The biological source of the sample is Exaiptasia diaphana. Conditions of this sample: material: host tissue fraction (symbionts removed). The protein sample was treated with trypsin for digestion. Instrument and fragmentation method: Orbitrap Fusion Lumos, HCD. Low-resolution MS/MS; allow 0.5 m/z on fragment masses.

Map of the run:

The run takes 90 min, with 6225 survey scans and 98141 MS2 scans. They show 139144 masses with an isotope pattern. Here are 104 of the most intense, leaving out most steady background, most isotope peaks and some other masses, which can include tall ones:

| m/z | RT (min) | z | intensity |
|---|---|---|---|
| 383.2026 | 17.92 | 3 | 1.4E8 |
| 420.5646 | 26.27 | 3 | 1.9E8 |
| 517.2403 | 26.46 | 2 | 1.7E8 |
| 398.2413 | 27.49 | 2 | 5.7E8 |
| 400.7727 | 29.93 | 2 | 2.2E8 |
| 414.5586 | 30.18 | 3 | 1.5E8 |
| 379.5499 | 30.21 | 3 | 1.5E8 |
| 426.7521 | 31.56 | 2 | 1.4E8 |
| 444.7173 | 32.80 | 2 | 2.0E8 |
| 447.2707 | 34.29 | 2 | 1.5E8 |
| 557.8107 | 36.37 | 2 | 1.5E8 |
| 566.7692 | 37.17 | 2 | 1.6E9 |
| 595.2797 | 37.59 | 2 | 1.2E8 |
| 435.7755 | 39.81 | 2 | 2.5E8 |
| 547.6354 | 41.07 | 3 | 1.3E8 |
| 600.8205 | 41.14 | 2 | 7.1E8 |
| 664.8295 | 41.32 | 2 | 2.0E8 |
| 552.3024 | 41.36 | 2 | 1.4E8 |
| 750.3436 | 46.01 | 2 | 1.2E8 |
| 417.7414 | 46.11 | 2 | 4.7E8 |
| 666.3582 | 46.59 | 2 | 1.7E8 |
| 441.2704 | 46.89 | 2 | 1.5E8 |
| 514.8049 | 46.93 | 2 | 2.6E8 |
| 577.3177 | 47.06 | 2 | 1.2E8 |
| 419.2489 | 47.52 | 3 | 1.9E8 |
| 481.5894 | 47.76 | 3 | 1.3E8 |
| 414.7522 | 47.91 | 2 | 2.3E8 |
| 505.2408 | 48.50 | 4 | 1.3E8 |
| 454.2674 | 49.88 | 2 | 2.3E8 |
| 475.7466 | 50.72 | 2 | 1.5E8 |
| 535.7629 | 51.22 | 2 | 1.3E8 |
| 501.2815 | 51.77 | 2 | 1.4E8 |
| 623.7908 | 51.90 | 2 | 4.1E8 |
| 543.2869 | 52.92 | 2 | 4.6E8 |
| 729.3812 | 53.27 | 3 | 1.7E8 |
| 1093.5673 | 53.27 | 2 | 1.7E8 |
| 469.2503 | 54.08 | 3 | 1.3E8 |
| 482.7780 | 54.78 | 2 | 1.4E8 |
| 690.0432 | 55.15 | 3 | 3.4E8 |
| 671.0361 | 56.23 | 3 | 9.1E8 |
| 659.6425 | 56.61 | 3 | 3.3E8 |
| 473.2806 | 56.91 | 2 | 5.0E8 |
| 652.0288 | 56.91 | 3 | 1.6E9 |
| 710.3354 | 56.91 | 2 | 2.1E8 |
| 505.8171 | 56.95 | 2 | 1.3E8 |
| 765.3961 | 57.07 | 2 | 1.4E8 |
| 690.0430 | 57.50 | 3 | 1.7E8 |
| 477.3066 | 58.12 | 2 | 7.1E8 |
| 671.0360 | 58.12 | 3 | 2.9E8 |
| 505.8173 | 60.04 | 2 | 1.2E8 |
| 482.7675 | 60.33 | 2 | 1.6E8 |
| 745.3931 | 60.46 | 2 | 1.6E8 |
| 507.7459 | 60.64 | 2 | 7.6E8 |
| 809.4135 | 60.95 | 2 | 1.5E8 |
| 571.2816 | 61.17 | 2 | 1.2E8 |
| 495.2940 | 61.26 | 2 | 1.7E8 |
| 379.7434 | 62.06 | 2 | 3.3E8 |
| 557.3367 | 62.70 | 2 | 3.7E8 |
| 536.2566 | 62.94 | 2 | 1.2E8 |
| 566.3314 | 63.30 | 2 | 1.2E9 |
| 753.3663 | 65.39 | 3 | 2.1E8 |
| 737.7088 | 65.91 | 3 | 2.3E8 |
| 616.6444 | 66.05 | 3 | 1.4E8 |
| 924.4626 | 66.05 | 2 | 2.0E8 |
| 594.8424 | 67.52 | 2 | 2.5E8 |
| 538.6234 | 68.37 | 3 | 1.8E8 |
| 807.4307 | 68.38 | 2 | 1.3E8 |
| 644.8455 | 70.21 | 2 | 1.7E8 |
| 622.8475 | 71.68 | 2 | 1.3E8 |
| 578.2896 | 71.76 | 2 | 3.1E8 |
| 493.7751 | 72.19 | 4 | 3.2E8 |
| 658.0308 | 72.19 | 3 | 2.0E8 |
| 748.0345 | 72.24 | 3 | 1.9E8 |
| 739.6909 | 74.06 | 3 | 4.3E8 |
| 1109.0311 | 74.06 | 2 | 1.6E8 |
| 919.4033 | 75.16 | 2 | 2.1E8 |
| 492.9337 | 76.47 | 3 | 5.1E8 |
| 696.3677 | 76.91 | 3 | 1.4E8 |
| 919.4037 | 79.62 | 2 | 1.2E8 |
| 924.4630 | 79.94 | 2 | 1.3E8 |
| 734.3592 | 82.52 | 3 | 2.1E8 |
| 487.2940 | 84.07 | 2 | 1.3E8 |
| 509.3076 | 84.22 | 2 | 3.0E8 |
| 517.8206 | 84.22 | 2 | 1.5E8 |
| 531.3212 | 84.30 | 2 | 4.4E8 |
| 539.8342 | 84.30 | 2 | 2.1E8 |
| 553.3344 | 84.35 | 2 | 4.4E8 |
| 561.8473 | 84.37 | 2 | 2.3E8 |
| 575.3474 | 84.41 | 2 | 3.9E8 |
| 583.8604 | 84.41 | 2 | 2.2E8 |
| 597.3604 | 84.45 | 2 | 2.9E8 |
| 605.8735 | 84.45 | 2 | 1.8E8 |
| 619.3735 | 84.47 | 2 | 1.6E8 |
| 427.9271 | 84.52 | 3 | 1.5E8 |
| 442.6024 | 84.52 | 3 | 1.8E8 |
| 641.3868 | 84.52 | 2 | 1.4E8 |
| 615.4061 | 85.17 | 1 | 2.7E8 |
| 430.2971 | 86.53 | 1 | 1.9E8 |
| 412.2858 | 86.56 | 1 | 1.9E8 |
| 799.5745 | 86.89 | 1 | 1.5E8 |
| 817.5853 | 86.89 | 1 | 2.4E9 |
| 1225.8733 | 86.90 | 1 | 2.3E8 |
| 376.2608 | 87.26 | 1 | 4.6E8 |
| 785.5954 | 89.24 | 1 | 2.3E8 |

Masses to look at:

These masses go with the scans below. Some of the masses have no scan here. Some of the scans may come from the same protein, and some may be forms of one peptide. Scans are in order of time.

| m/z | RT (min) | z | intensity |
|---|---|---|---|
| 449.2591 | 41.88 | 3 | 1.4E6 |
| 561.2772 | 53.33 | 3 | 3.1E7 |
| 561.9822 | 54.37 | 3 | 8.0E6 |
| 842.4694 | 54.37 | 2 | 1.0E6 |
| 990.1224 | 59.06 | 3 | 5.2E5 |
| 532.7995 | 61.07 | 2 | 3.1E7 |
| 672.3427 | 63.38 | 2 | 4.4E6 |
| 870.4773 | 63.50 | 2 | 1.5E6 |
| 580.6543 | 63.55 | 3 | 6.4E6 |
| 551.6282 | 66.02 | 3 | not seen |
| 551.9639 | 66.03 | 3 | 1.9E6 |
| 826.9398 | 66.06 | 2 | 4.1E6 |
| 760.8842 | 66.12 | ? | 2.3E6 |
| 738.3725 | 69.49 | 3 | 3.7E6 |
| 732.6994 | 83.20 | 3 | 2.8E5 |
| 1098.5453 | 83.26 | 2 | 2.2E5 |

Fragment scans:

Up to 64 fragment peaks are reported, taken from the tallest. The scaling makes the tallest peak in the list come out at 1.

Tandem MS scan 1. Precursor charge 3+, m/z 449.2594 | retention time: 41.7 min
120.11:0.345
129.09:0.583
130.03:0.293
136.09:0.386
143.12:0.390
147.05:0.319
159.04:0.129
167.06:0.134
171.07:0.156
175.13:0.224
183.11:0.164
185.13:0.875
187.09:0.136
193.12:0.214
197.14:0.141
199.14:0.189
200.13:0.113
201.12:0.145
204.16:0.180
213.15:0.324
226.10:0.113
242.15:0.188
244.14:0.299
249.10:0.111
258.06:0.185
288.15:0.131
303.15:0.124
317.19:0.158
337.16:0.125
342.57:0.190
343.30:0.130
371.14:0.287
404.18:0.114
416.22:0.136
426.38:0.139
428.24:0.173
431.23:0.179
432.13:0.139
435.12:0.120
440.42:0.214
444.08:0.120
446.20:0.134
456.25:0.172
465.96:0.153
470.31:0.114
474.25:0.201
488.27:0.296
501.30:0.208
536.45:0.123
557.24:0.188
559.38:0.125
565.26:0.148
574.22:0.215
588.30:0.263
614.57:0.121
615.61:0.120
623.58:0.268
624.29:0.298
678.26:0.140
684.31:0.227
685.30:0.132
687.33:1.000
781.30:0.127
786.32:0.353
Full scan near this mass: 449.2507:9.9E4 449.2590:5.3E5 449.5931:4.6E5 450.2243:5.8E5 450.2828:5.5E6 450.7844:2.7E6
Explained peaks:
mz,ion
147.05,y1
303.15,y3
416.22,y4
488.27,y8^2
588.30,y10^2
171.07,b2
258.06,b3
371.14,b4
565.26,b5
678.26,b6
465.96,b8^2
129.09,y1-H2O
143.12,a2
Candidates:
#1 VASLH[Carbamidomethyl]LDHLGVK 0.85

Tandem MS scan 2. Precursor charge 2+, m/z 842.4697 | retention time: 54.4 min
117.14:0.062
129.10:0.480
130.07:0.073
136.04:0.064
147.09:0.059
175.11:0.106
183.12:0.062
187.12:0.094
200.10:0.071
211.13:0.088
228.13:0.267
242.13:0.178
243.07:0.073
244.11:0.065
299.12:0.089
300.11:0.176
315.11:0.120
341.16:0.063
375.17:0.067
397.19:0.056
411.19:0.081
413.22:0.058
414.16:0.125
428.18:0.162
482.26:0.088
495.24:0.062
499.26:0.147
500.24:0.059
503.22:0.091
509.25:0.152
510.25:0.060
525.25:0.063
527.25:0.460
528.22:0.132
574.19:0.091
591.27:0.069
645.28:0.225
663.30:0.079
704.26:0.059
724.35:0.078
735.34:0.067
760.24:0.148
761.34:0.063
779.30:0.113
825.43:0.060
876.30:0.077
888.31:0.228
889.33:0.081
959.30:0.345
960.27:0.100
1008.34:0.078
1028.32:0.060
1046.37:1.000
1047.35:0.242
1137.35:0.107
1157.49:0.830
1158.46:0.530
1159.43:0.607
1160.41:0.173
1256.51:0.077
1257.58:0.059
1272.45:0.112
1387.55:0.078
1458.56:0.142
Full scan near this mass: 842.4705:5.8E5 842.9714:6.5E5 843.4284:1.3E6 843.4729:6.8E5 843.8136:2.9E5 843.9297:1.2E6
Explained peaks:
mz,ion
147.09,y1
663.30,y6
876.30,y8
495.24,y9^2
1157.49,y11
1256.51,y12
187.12,b2
300.11,b3
428.18,b4
527.25,b5
129.10,y1-H2O
645.28,y6-H2O
411.19,b4-NH3
509.25,b5-H2O
499.26,a5
528.22,b5 13C
1158.46,y11 13C
1257.58,y12 13C
Candidates:
#1 GELKVPAINVNDSVTK 0.99

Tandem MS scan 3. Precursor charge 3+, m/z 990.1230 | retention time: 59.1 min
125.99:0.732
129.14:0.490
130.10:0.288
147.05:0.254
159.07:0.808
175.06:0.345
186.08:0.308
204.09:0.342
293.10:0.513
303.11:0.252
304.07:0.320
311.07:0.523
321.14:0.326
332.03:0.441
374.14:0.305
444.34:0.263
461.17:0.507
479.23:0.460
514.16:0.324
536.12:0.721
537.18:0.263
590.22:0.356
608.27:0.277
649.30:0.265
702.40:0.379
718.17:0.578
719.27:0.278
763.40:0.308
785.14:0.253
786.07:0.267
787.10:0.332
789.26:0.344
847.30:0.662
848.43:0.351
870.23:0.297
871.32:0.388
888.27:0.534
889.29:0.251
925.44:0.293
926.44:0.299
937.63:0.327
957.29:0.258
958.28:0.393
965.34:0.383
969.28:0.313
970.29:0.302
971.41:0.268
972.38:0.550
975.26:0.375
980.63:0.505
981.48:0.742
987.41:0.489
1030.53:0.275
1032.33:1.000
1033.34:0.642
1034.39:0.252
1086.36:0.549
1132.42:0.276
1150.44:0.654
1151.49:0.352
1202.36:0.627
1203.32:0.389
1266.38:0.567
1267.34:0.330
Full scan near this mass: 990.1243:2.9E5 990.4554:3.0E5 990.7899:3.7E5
Explained peaks:
mz,ion
175.06,y1
303.11,y2
374.14,y3
461.17,y4
590.22,y5
718.17,y6
847.30,y7
975.26,y8
1032.33,y9
1266.38,y11
789.26,b7
888.27,b8
987.41,b9
1086.36,b10
702.40,b13^2
957.29,y8-H2O
870.23,b8-H2O or y23^3
969.28,b17^2 or b9-H2O
159.07,immonium W
719.27,y6 13C
848.43,y7 13C
889.29,b8 13C
1033.34,y9 13C
1267.34,y11 13C
Candidates:
#1 EAC[Carbamidomethyl]KDANVVVTDTWISM[Oxidation]GQEQESAQR 0.99

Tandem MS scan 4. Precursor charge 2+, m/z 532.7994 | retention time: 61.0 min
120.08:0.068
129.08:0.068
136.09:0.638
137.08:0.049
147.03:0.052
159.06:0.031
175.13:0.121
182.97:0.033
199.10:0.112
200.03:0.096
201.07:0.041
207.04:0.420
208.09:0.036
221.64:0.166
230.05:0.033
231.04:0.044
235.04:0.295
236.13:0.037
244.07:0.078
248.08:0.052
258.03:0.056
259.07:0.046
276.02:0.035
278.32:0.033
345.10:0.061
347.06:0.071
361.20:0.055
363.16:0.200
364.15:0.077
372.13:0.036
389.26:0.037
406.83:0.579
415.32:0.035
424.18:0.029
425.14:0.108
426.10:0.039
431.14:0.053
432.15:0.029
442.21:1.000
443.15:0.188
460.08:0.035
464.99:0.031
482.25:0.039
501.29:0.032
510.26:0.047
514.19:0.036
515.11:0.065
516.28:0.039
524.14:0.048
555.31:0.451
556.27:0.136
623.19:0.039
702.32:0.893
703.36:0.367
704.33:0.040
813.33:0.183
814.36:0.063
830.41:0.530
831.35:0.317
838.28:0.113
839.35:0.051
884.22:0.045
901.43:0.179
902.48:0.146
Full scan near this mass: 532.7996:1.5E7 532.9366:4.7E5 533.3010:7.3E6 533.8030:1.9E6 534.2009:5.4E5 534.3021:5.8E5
Explained peaks:
mz,ion
175.13,y1
442.21,y4
221.64,y4^2
555.31,y5
702.32,y6
830.41,y7
901.43,y8
235.04,b2
363.16,b3
510.26,b4
623.19,b5
424.18,y4-H2O
425.14,y4-NH3
813.33,y7-NH3
207.04,a2
120.08,immonium F
426.10,y4-NH3 13C
443.15,y4 13C
556.27,y5 13C
703.36,y6 13C
814.36,y7-NH3 13C
831.35,y7 13C
Candidates:
#1 YAQFLPGIR 0.99

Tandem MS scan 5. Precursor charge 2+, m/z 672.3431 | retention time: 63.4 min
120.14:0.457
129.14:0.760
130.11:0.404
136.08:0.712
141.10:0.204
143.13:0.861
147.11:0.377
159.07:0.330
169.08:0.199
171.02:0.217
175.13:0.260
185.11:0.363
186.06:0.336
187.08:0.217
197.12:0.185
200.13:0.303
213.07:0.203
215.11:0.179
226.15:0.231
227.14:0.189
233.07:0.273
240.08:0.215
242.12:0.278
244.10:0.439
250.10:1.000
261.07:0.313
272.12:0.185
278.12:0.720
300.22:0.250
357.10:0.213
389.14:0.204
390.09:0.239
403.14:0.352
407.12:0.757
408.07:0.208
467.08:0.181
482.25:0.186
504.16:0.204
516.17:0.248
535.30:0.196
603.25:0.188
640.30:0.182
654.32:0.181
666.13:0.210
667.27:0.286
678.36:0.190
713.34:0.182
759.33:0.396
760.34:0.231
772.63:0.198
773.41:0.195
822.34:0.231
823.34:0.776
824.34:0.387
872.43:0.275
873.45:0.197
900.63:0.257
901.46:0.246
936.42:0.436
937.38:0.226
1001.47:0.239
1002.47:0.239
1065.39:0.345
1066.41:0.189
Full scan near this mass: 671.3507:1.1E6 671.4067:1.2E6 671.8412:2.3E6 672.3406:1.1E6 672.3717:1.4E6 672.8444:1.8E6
Explained peaks:
mz,ion
147.11,y1
244.10,y2
357.10,y3
504.16,y4
667.27,y5
823.34,y7
936.42,y8
1065.39,y9
278.12,b2
407.12,b3
226.15,y2-H2O
261.07,b2-NH3
389.14,b3-H2O
390.09,b3-NH3
822.34,b7-NH3
250.10,a2
136.08,immonium Y
408.07,b3 13C
824.34,y7 13C
937.38,y8 13C
1066.41,y9 13C
Candidates:
#1 NYEIGVYM[Oxidation]LPK selected as M+1 0.99

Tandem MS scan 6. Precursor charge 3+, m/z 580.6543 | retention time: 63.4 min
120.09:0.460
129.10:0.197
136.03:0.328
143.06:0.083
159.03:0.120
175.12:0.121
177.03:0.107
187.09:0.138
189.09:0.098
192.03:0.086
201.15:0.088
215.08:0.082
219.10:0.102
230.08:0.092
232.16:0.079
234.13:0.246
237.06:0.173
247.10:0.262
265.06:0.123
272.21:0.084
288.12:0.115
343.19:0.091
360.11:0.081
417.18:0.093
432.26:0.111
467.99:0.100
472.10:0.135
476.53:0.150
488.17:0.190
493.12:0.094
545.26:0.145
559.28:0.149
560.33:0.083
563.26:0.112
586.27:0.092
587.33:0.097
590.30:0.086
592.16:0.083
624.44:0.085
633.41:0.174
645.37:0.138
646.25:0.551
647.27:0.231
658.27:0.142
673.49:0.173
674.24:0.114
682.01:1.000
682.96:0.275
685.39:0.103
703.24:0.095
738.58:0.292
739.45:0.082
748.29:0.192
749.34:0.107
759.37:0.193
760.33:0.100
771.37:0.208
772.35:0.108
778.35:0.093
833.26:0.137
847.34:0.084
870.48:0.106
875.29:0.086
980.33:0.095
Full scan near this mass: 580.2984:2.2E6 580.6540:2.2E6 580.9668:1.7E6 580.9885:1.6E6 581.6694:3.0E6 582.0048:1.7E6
Explained peaks:
mz,ion
175.12,y1
232.16,y2
432.26,y4
545.26,y5
658.27,y6
771.37,y7
633.41,y12^2
682.01,y13^2
738.58,y14^2
265.06,b2
215.08,y2-NH3
247.10,b2-H2O
360.11,b3-H2O
237.06,a2
646.25,b12-H2O^2 or b12-NH3^2
870.48,y8 or b8
136.03,immonium Y
772.35,y7 13C
Candidates:
#1 YTLPSGNHVILLAEGR 0.99

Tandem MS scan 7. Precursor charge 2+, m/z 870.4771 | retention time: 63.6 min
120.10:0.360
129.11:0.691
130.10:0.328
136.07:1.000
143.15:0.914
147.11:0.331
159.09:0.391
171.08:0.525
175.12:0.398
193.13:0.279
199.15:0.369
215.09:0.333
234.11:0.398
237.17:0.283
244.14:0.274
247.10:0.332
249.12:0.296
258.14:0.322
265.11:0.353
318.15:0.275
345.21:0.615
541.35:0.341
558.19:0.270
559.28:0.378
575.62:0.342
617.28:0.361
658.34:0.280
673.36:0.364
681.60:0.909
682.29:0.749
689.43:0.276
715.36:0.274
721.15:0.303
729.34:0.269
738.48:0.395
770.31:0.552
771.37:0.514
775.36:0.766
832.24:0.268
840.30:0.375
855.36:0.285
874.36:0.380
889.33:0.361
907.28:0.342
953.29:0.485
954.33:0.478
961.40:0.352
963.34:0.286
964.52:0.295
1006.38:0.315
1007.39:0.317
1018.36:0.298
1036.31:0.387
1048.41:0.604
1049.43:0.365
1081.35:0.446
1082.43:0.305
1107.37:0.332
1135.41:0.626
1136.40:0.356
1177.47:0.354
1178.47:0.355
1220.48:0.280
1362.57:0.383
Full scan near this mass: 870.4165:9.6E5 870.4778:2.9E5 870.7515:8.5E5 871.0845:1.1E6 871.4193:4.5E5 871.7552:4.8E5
Same neutral mass as scan 6, at another charge and at about the same time. The peaks in common include that scan's b2, y1, y6 and y14^2.
Explained peaks:
mz,ion
175.12,y1
658.34,y6
1007.39,y9
1178.47,y11
1362.57,y13
738.48,y14^2
265.11,b2
729.34,y14-H2O^2
247.10,b2-H2O
715.36,b7-H2O
237.17,a2
Candidates:
#1 YTLPSGNHVILLAEGR 0.90

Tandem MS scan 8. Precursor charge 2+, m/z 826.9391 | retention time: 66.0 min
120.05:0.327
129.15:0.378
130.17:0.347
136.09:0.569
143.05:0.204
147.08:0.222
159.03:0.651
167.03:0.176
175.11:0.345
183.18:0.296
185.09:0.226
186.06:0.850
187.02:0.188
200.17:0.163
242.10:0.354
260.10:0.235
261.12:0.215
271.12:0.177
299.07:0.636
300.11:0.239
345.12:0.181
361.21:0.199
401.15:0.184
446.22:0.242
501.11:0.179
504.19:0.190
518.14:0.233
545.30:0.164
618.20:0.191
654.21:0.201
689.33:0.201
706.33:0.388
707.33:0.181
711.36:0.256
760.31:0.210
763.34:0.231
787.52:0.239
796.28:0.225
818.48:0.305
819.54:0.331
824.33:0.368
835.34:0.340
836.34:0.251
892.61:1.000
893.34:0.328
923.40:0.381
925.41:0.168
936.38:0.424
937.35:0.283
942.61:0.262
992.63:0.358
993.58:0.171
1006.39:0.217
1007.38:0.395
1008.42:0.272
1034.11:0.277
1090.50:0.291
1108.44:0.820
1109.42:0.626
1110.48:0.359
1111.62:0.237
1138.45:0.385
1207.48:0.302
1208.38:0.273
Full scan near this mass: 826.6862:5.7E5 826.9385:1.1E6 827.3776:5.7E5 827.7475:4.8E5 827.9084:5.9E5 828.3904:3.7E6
Explained peaks:
mz,ion
147.08,y1
361.21,y3
618.20,y6
835.34,y8
936.38,y9
1007.38,y10
504.19,y10^2
1108.44,y11
1207.48,y12
186.06,b2
299.07,b3
446.22,b4
545.30,b5
760.31,y7-H2O
1090.50,y11-H2O
271.12,a3
689.33,a7
120.05,immonium F
937.35,y9 13C
1008.42,y10 13C
1109.42,y11 13C
1208.38,y12 13C
Candidates:
#1 ANIFVTATGC[Carbamidomethyl]SGIITK 0.99

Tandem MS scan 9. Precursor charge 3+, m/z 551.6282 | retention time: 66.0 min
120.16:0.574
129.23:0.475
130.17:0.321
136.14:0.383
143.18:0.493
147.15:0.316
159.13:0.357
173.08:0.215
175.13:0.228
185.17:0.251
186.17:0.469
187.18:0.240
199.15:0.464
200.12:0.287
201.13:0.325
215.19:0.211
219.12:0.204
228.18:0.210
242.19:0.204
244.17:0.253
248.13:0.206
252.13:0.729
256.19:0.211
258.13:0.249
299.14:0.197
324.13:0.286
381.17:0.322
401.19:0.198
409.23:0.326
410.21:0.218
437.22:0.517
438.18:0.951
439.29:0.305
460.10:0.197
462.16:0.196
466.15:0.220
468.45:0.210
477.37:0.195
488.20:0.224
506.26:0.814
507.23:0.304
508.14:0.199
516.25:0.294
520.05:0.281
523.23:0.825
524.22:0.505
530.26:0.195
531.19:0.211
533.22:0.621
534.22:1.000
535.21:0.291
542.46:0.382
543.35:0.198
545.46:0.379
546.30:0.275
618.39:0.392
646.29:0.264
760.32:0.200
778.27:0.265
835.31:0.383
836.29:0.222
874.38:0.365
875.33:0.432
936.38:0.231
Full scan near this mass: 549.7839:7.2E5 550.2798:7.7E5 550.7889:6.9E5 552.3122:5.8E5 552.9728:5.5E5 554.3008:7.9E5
The same neutral mass as scan 8, at another charge and at about the same time. The peaks in common include scan 8's b2, b3, b5, y1, y6, y8 and y9.
Explained peaks:
mz,ion
147.15,y1
248.13,y2
531.19,y5
618.39,y6
778.27,y7
835.31,y8
936.38,y9
186.17,b2
299.14,b3
545.46,b5
646.29,b6
875.33,b9
438.18,b9^2
760.32,y7-H2O
120.16,immonium F
836.29,y8 13C
Candidates:
#1 ANIFVTATGC[Carbamidomethyl]SGIITK 0.99

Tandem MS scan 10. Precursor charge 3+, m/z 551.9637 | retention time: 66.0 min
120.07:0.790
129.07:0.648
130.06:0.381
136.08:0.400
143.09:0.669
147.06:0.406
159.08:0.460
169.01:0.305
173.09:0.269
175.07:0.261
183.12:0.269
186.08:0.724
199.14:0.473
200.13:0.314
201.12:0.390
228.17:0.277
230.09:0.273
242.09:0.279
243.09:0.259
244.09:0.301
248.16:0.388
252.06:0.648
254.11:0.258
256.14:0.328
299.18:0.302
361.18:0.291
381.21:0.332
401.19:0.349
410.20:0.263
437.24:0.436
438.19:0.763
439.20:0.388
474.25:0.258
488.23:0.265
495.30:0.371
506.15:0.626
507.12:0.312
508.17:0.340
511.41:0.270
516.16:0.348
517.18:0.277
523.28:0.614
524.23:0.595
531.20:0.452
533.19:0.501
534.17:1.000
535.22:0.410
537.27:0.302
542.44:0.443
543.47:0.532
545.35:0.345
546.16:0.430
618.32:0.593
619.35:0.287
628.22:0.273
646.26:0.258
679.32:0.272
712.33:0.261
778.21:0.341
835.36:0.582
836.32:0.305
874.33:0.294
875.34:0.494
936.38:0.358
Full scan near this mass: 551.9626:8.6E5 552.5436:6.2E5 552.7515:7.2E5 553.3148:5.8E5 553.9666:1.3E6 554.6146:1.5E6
Explained peaks:
mz,ion
147.06,y1
248.16,y2
361.18,y3
474.25,y4
531.20,y5
618.32,y6
778.21,y7
835.36,y8
936.38,y9
186.08,b2
299.18,b3
646.26,b6
410.20,b8^2
875.34,b9
438.19,b9^2
129.07,y1-H2O
230.09,y2-H2O
628.22,b6-H2O
120.07,immonium F
619.35,y6 13C
836.32,y8 13C
Candidates:
#1 ANIFVTATGC[Carbamidomethyl]SGIITK selected as M+1 0.99

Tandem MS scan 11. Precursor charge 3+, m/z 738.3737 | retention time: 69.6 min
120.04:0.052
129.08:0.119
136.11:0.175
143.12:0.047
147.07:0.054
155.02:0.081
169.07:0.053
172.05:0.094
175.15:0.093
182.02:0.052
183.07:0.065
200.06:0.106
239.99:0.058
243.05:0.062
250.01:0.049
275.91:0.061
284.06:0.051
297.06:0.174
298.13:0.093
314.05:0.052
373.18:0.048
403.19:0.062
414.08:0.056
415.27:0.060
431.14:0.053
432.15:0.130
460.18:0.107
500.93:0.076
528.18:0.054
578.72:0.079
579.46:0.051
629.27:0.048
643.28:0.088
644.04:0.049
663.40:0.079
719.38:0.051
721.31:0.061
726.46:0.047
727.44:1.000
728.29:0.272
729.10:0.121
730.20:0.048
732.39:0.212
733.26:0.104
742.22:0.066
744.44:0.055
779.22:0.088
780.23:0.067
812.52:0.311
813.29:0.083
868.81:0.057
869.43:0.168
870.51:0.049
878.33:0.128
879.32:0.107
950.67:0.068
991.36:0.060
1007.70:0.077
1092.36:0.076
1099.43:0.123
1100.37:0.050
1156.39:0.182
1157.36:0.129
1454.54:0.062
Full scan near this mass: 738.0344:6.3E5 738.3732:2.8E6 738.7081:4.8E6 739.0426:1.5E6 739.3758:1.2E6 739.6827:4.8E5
Explained peaks:
mz,ion
175.15,y1
1099.43,y8
1156.39,y9
578.72,y9^2
643.28,y10^2
812.52,y14^2
869.43,y15^2
950.67,y16^2
1007.70,y17^2
200.06,b2
314.05,b3
182.02,b2-H2O
183.07,b2-NH3
297.06,b3-NH3
460.18,b4-NH3
629.27,b6-H2O
172.05,a2
727.44,y5 or y12^2
120.04,immonium F
136.11,immonium Y
1100.37,y8 13C
1157.36,y9 13C
Candidates:
#1 QANYLGLPAEGPFKPEYYR 0.99

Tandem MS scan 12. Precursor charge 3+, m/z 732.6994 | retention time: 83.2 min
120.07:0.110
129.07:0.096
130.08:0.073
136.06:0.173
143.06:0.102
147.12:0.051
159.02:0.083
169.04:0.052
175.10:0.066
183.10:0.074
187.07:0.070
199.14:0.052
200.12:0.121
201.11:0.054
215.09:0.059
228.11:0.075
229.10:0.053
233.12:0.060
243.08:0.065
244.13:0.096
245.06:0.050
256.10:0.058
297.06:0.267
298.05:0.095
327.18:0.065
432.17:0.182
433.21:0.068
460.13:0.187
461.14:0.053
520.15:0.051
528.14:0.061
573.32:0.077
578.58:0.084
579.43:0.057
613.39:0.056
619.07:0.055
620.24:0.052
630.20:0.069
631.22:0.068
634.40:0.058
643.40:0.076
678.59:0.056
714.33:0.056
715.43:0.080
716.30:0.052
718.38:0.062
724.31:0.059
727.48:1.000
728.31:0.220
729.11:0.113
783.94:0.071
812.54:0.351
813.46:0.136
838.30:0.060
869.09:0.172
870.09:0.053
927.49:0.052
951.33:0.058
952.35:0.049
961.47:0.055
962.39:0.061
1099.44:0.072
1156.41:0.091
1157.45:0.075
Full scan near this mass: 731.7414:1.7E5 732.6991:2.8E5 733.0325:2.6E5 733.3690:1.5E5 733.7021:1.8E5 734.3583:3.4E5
Relative to scan 11, this peptide measures about 17.02 Da lighter. Shared peaks include that scan's y1, y8, y9, y9^2, y10^2, y14^2 and y15^2. Moved by the same mass: that scan's b2 to 183.10, b3 to 297.06.
Explained peaks:
mz,ion
175.10,y1
1099.44,y8
1156.41,y9
578.58,y9^2
643.40,y10^2
812.54,y14^2
869.09,y15^2
183.10,b2
297.06,b3
460.13,b4
573.32,b5
432.17,a4
727.48,y12^2 or y5
120.07,immonium F
136.06,immonium Y
461.14,b4 13C
1157.45,y9 13C
Candidates:
#1 [Gln->pyro-Glu]-QANYLGLPAEGPFKPEYYR 0.99

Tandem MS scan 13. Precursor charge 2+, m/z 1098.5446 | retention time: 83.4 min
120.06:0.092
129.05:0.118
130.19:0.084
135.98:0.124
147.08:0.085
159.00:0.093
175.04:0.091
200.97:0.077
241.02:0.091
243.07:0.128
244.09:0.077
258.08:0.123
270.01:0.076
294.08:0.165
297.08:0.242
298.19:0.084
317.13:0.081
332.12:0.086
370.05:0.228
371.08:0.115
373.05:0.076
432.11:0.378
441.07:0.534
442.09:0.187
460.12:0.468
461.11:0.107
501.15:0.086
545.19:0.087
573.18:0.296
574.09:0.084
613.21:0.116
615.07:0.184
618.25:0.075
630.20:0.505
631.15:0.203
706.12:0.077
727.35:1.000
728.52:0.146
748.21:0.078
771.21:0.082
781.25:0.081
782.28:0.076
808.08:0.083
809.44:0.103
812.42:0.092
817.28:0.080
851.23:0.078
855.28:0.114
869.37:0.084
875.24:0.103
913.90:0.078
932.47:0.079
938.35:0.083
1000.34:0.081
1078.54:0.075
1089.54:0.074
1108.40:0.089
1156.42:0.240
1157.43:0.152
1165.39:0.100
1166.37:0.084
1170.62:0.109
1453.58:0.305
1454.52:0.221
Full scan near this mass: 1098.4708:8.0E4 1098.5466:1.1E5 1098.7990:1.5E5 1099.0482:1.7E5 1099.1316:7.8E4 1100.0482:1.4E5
The same neutral mass as scan 12, at another charge and at about the same time. Shared peaks include scan 12's b3, b4, b5, y1, y9 and y15^2.
Explained peaks:
mz,ion
175.04,y1
501.15,y3
727.35,y5
855.28,y6
1156.42,y9
1453.58,y12
869.37,y15^2
297.08,b3
460.12,b4
573.18,b5
432.11,a4
545.19,a5
613.21,b6-NH3 or y4-NH3
630.20,y4 or b6
812.42,y14^2 or a8
1089.54,precursor-H2O^2
120.06,immonium F
135.98,immonium Y
461.11,b4 13C
574.09,b5 13C
728.52,y5 13C
1157.43,y9 13C
1454.52,y12 13C
Candidates:
#1 [Gln->pyro-Glu]-QANYLGLPAEGPFKPEYYR 0.99

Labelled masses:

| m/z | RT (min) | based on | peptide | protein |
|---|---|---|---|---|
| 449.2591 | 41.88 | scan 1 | VASLH[Carbamidomethyl]LDHLGVK | Adenosylhomocysteinase (A0A913XDP4) |
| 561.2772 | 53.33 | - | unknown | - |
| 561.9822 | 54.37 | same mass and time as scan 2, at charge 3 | GELKVPAINVNDSVTK | Adenosylhomocysteinase (A0A913XDP4) |
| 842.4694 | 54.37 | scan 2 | GELKVPAINVNDSVTK | Adenosylhomocysteinase (A0A913XDP4) |
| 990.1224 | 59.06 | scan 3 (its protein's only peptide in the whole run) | EAC[Carbamidomethyl]KDANVVVTDTWISM[Oxidation]GQEQESAQR | ornithine carbamoyltransferase (A0A913WZX6) (rests on one peptide) |
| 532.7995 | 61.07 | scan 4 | YAQFLPGIR | Adenosylhomocysteinase (A0A913XDP4) |
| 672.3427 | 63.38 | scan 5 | NYEIGVYM[Oxidation]LPK selected as M+1 | Adenosylhomocysteinase (A0A913XDP4) |
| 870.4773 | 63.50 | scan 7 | YTLPSGNHVILLAEGR | Adenosylhomocysteinase (A0A913XDP4) |
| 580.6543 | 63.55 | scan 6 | YTLPSGNHVILLAEGR | Adenosylhomocysteinase (A0A913XDP4) |
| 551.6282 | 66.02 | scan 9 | ANIFVTATGC[Carbamidomethyl]SGIITK | Adenosylhomocysteinase (A0A913XDP4) |
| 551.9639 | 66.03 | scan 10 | ANIFVTATGC[Carbamidomethyl]SGIITK selected as M+1 | Adenosylhomocysteinase (A0A913XDP4) |
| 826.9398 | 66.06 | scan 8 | ANIFVTATGC[Carbamidomethyl]SGIITK | Adenosylhomocysteinase (A0A913XDP4) |
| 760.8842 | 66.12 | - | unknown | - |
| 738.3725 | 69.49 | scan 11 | QANYLGLPAEGPFKPEYYR | Adenosylhomocysteinase (A0A913XDP4) |
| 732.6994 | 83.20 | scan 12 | [Gln->pyro-Glu]-QANYLGLPAEGPFKPEYYR | Adenosylhomocysteinase (A0A913XDP4) |
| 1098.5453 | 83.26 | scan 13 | [Gln->pyro-Glu]-QANYLGLPAEGPFKPEYYR | Adenosylhomocysteinase (A0A913XDP4) |

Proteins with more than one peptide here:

- Scans 1, 2, 4, 5, 6, 7, 8, 9, 10, 11, 12 and 13: 7 peptides of Adenosylhomocysteinase (A0A913XDP4). These scans cover residues 146-154, 174-189, 272-287, 330-345, 380-390, 396-407 and 415-433 of its 434 residues.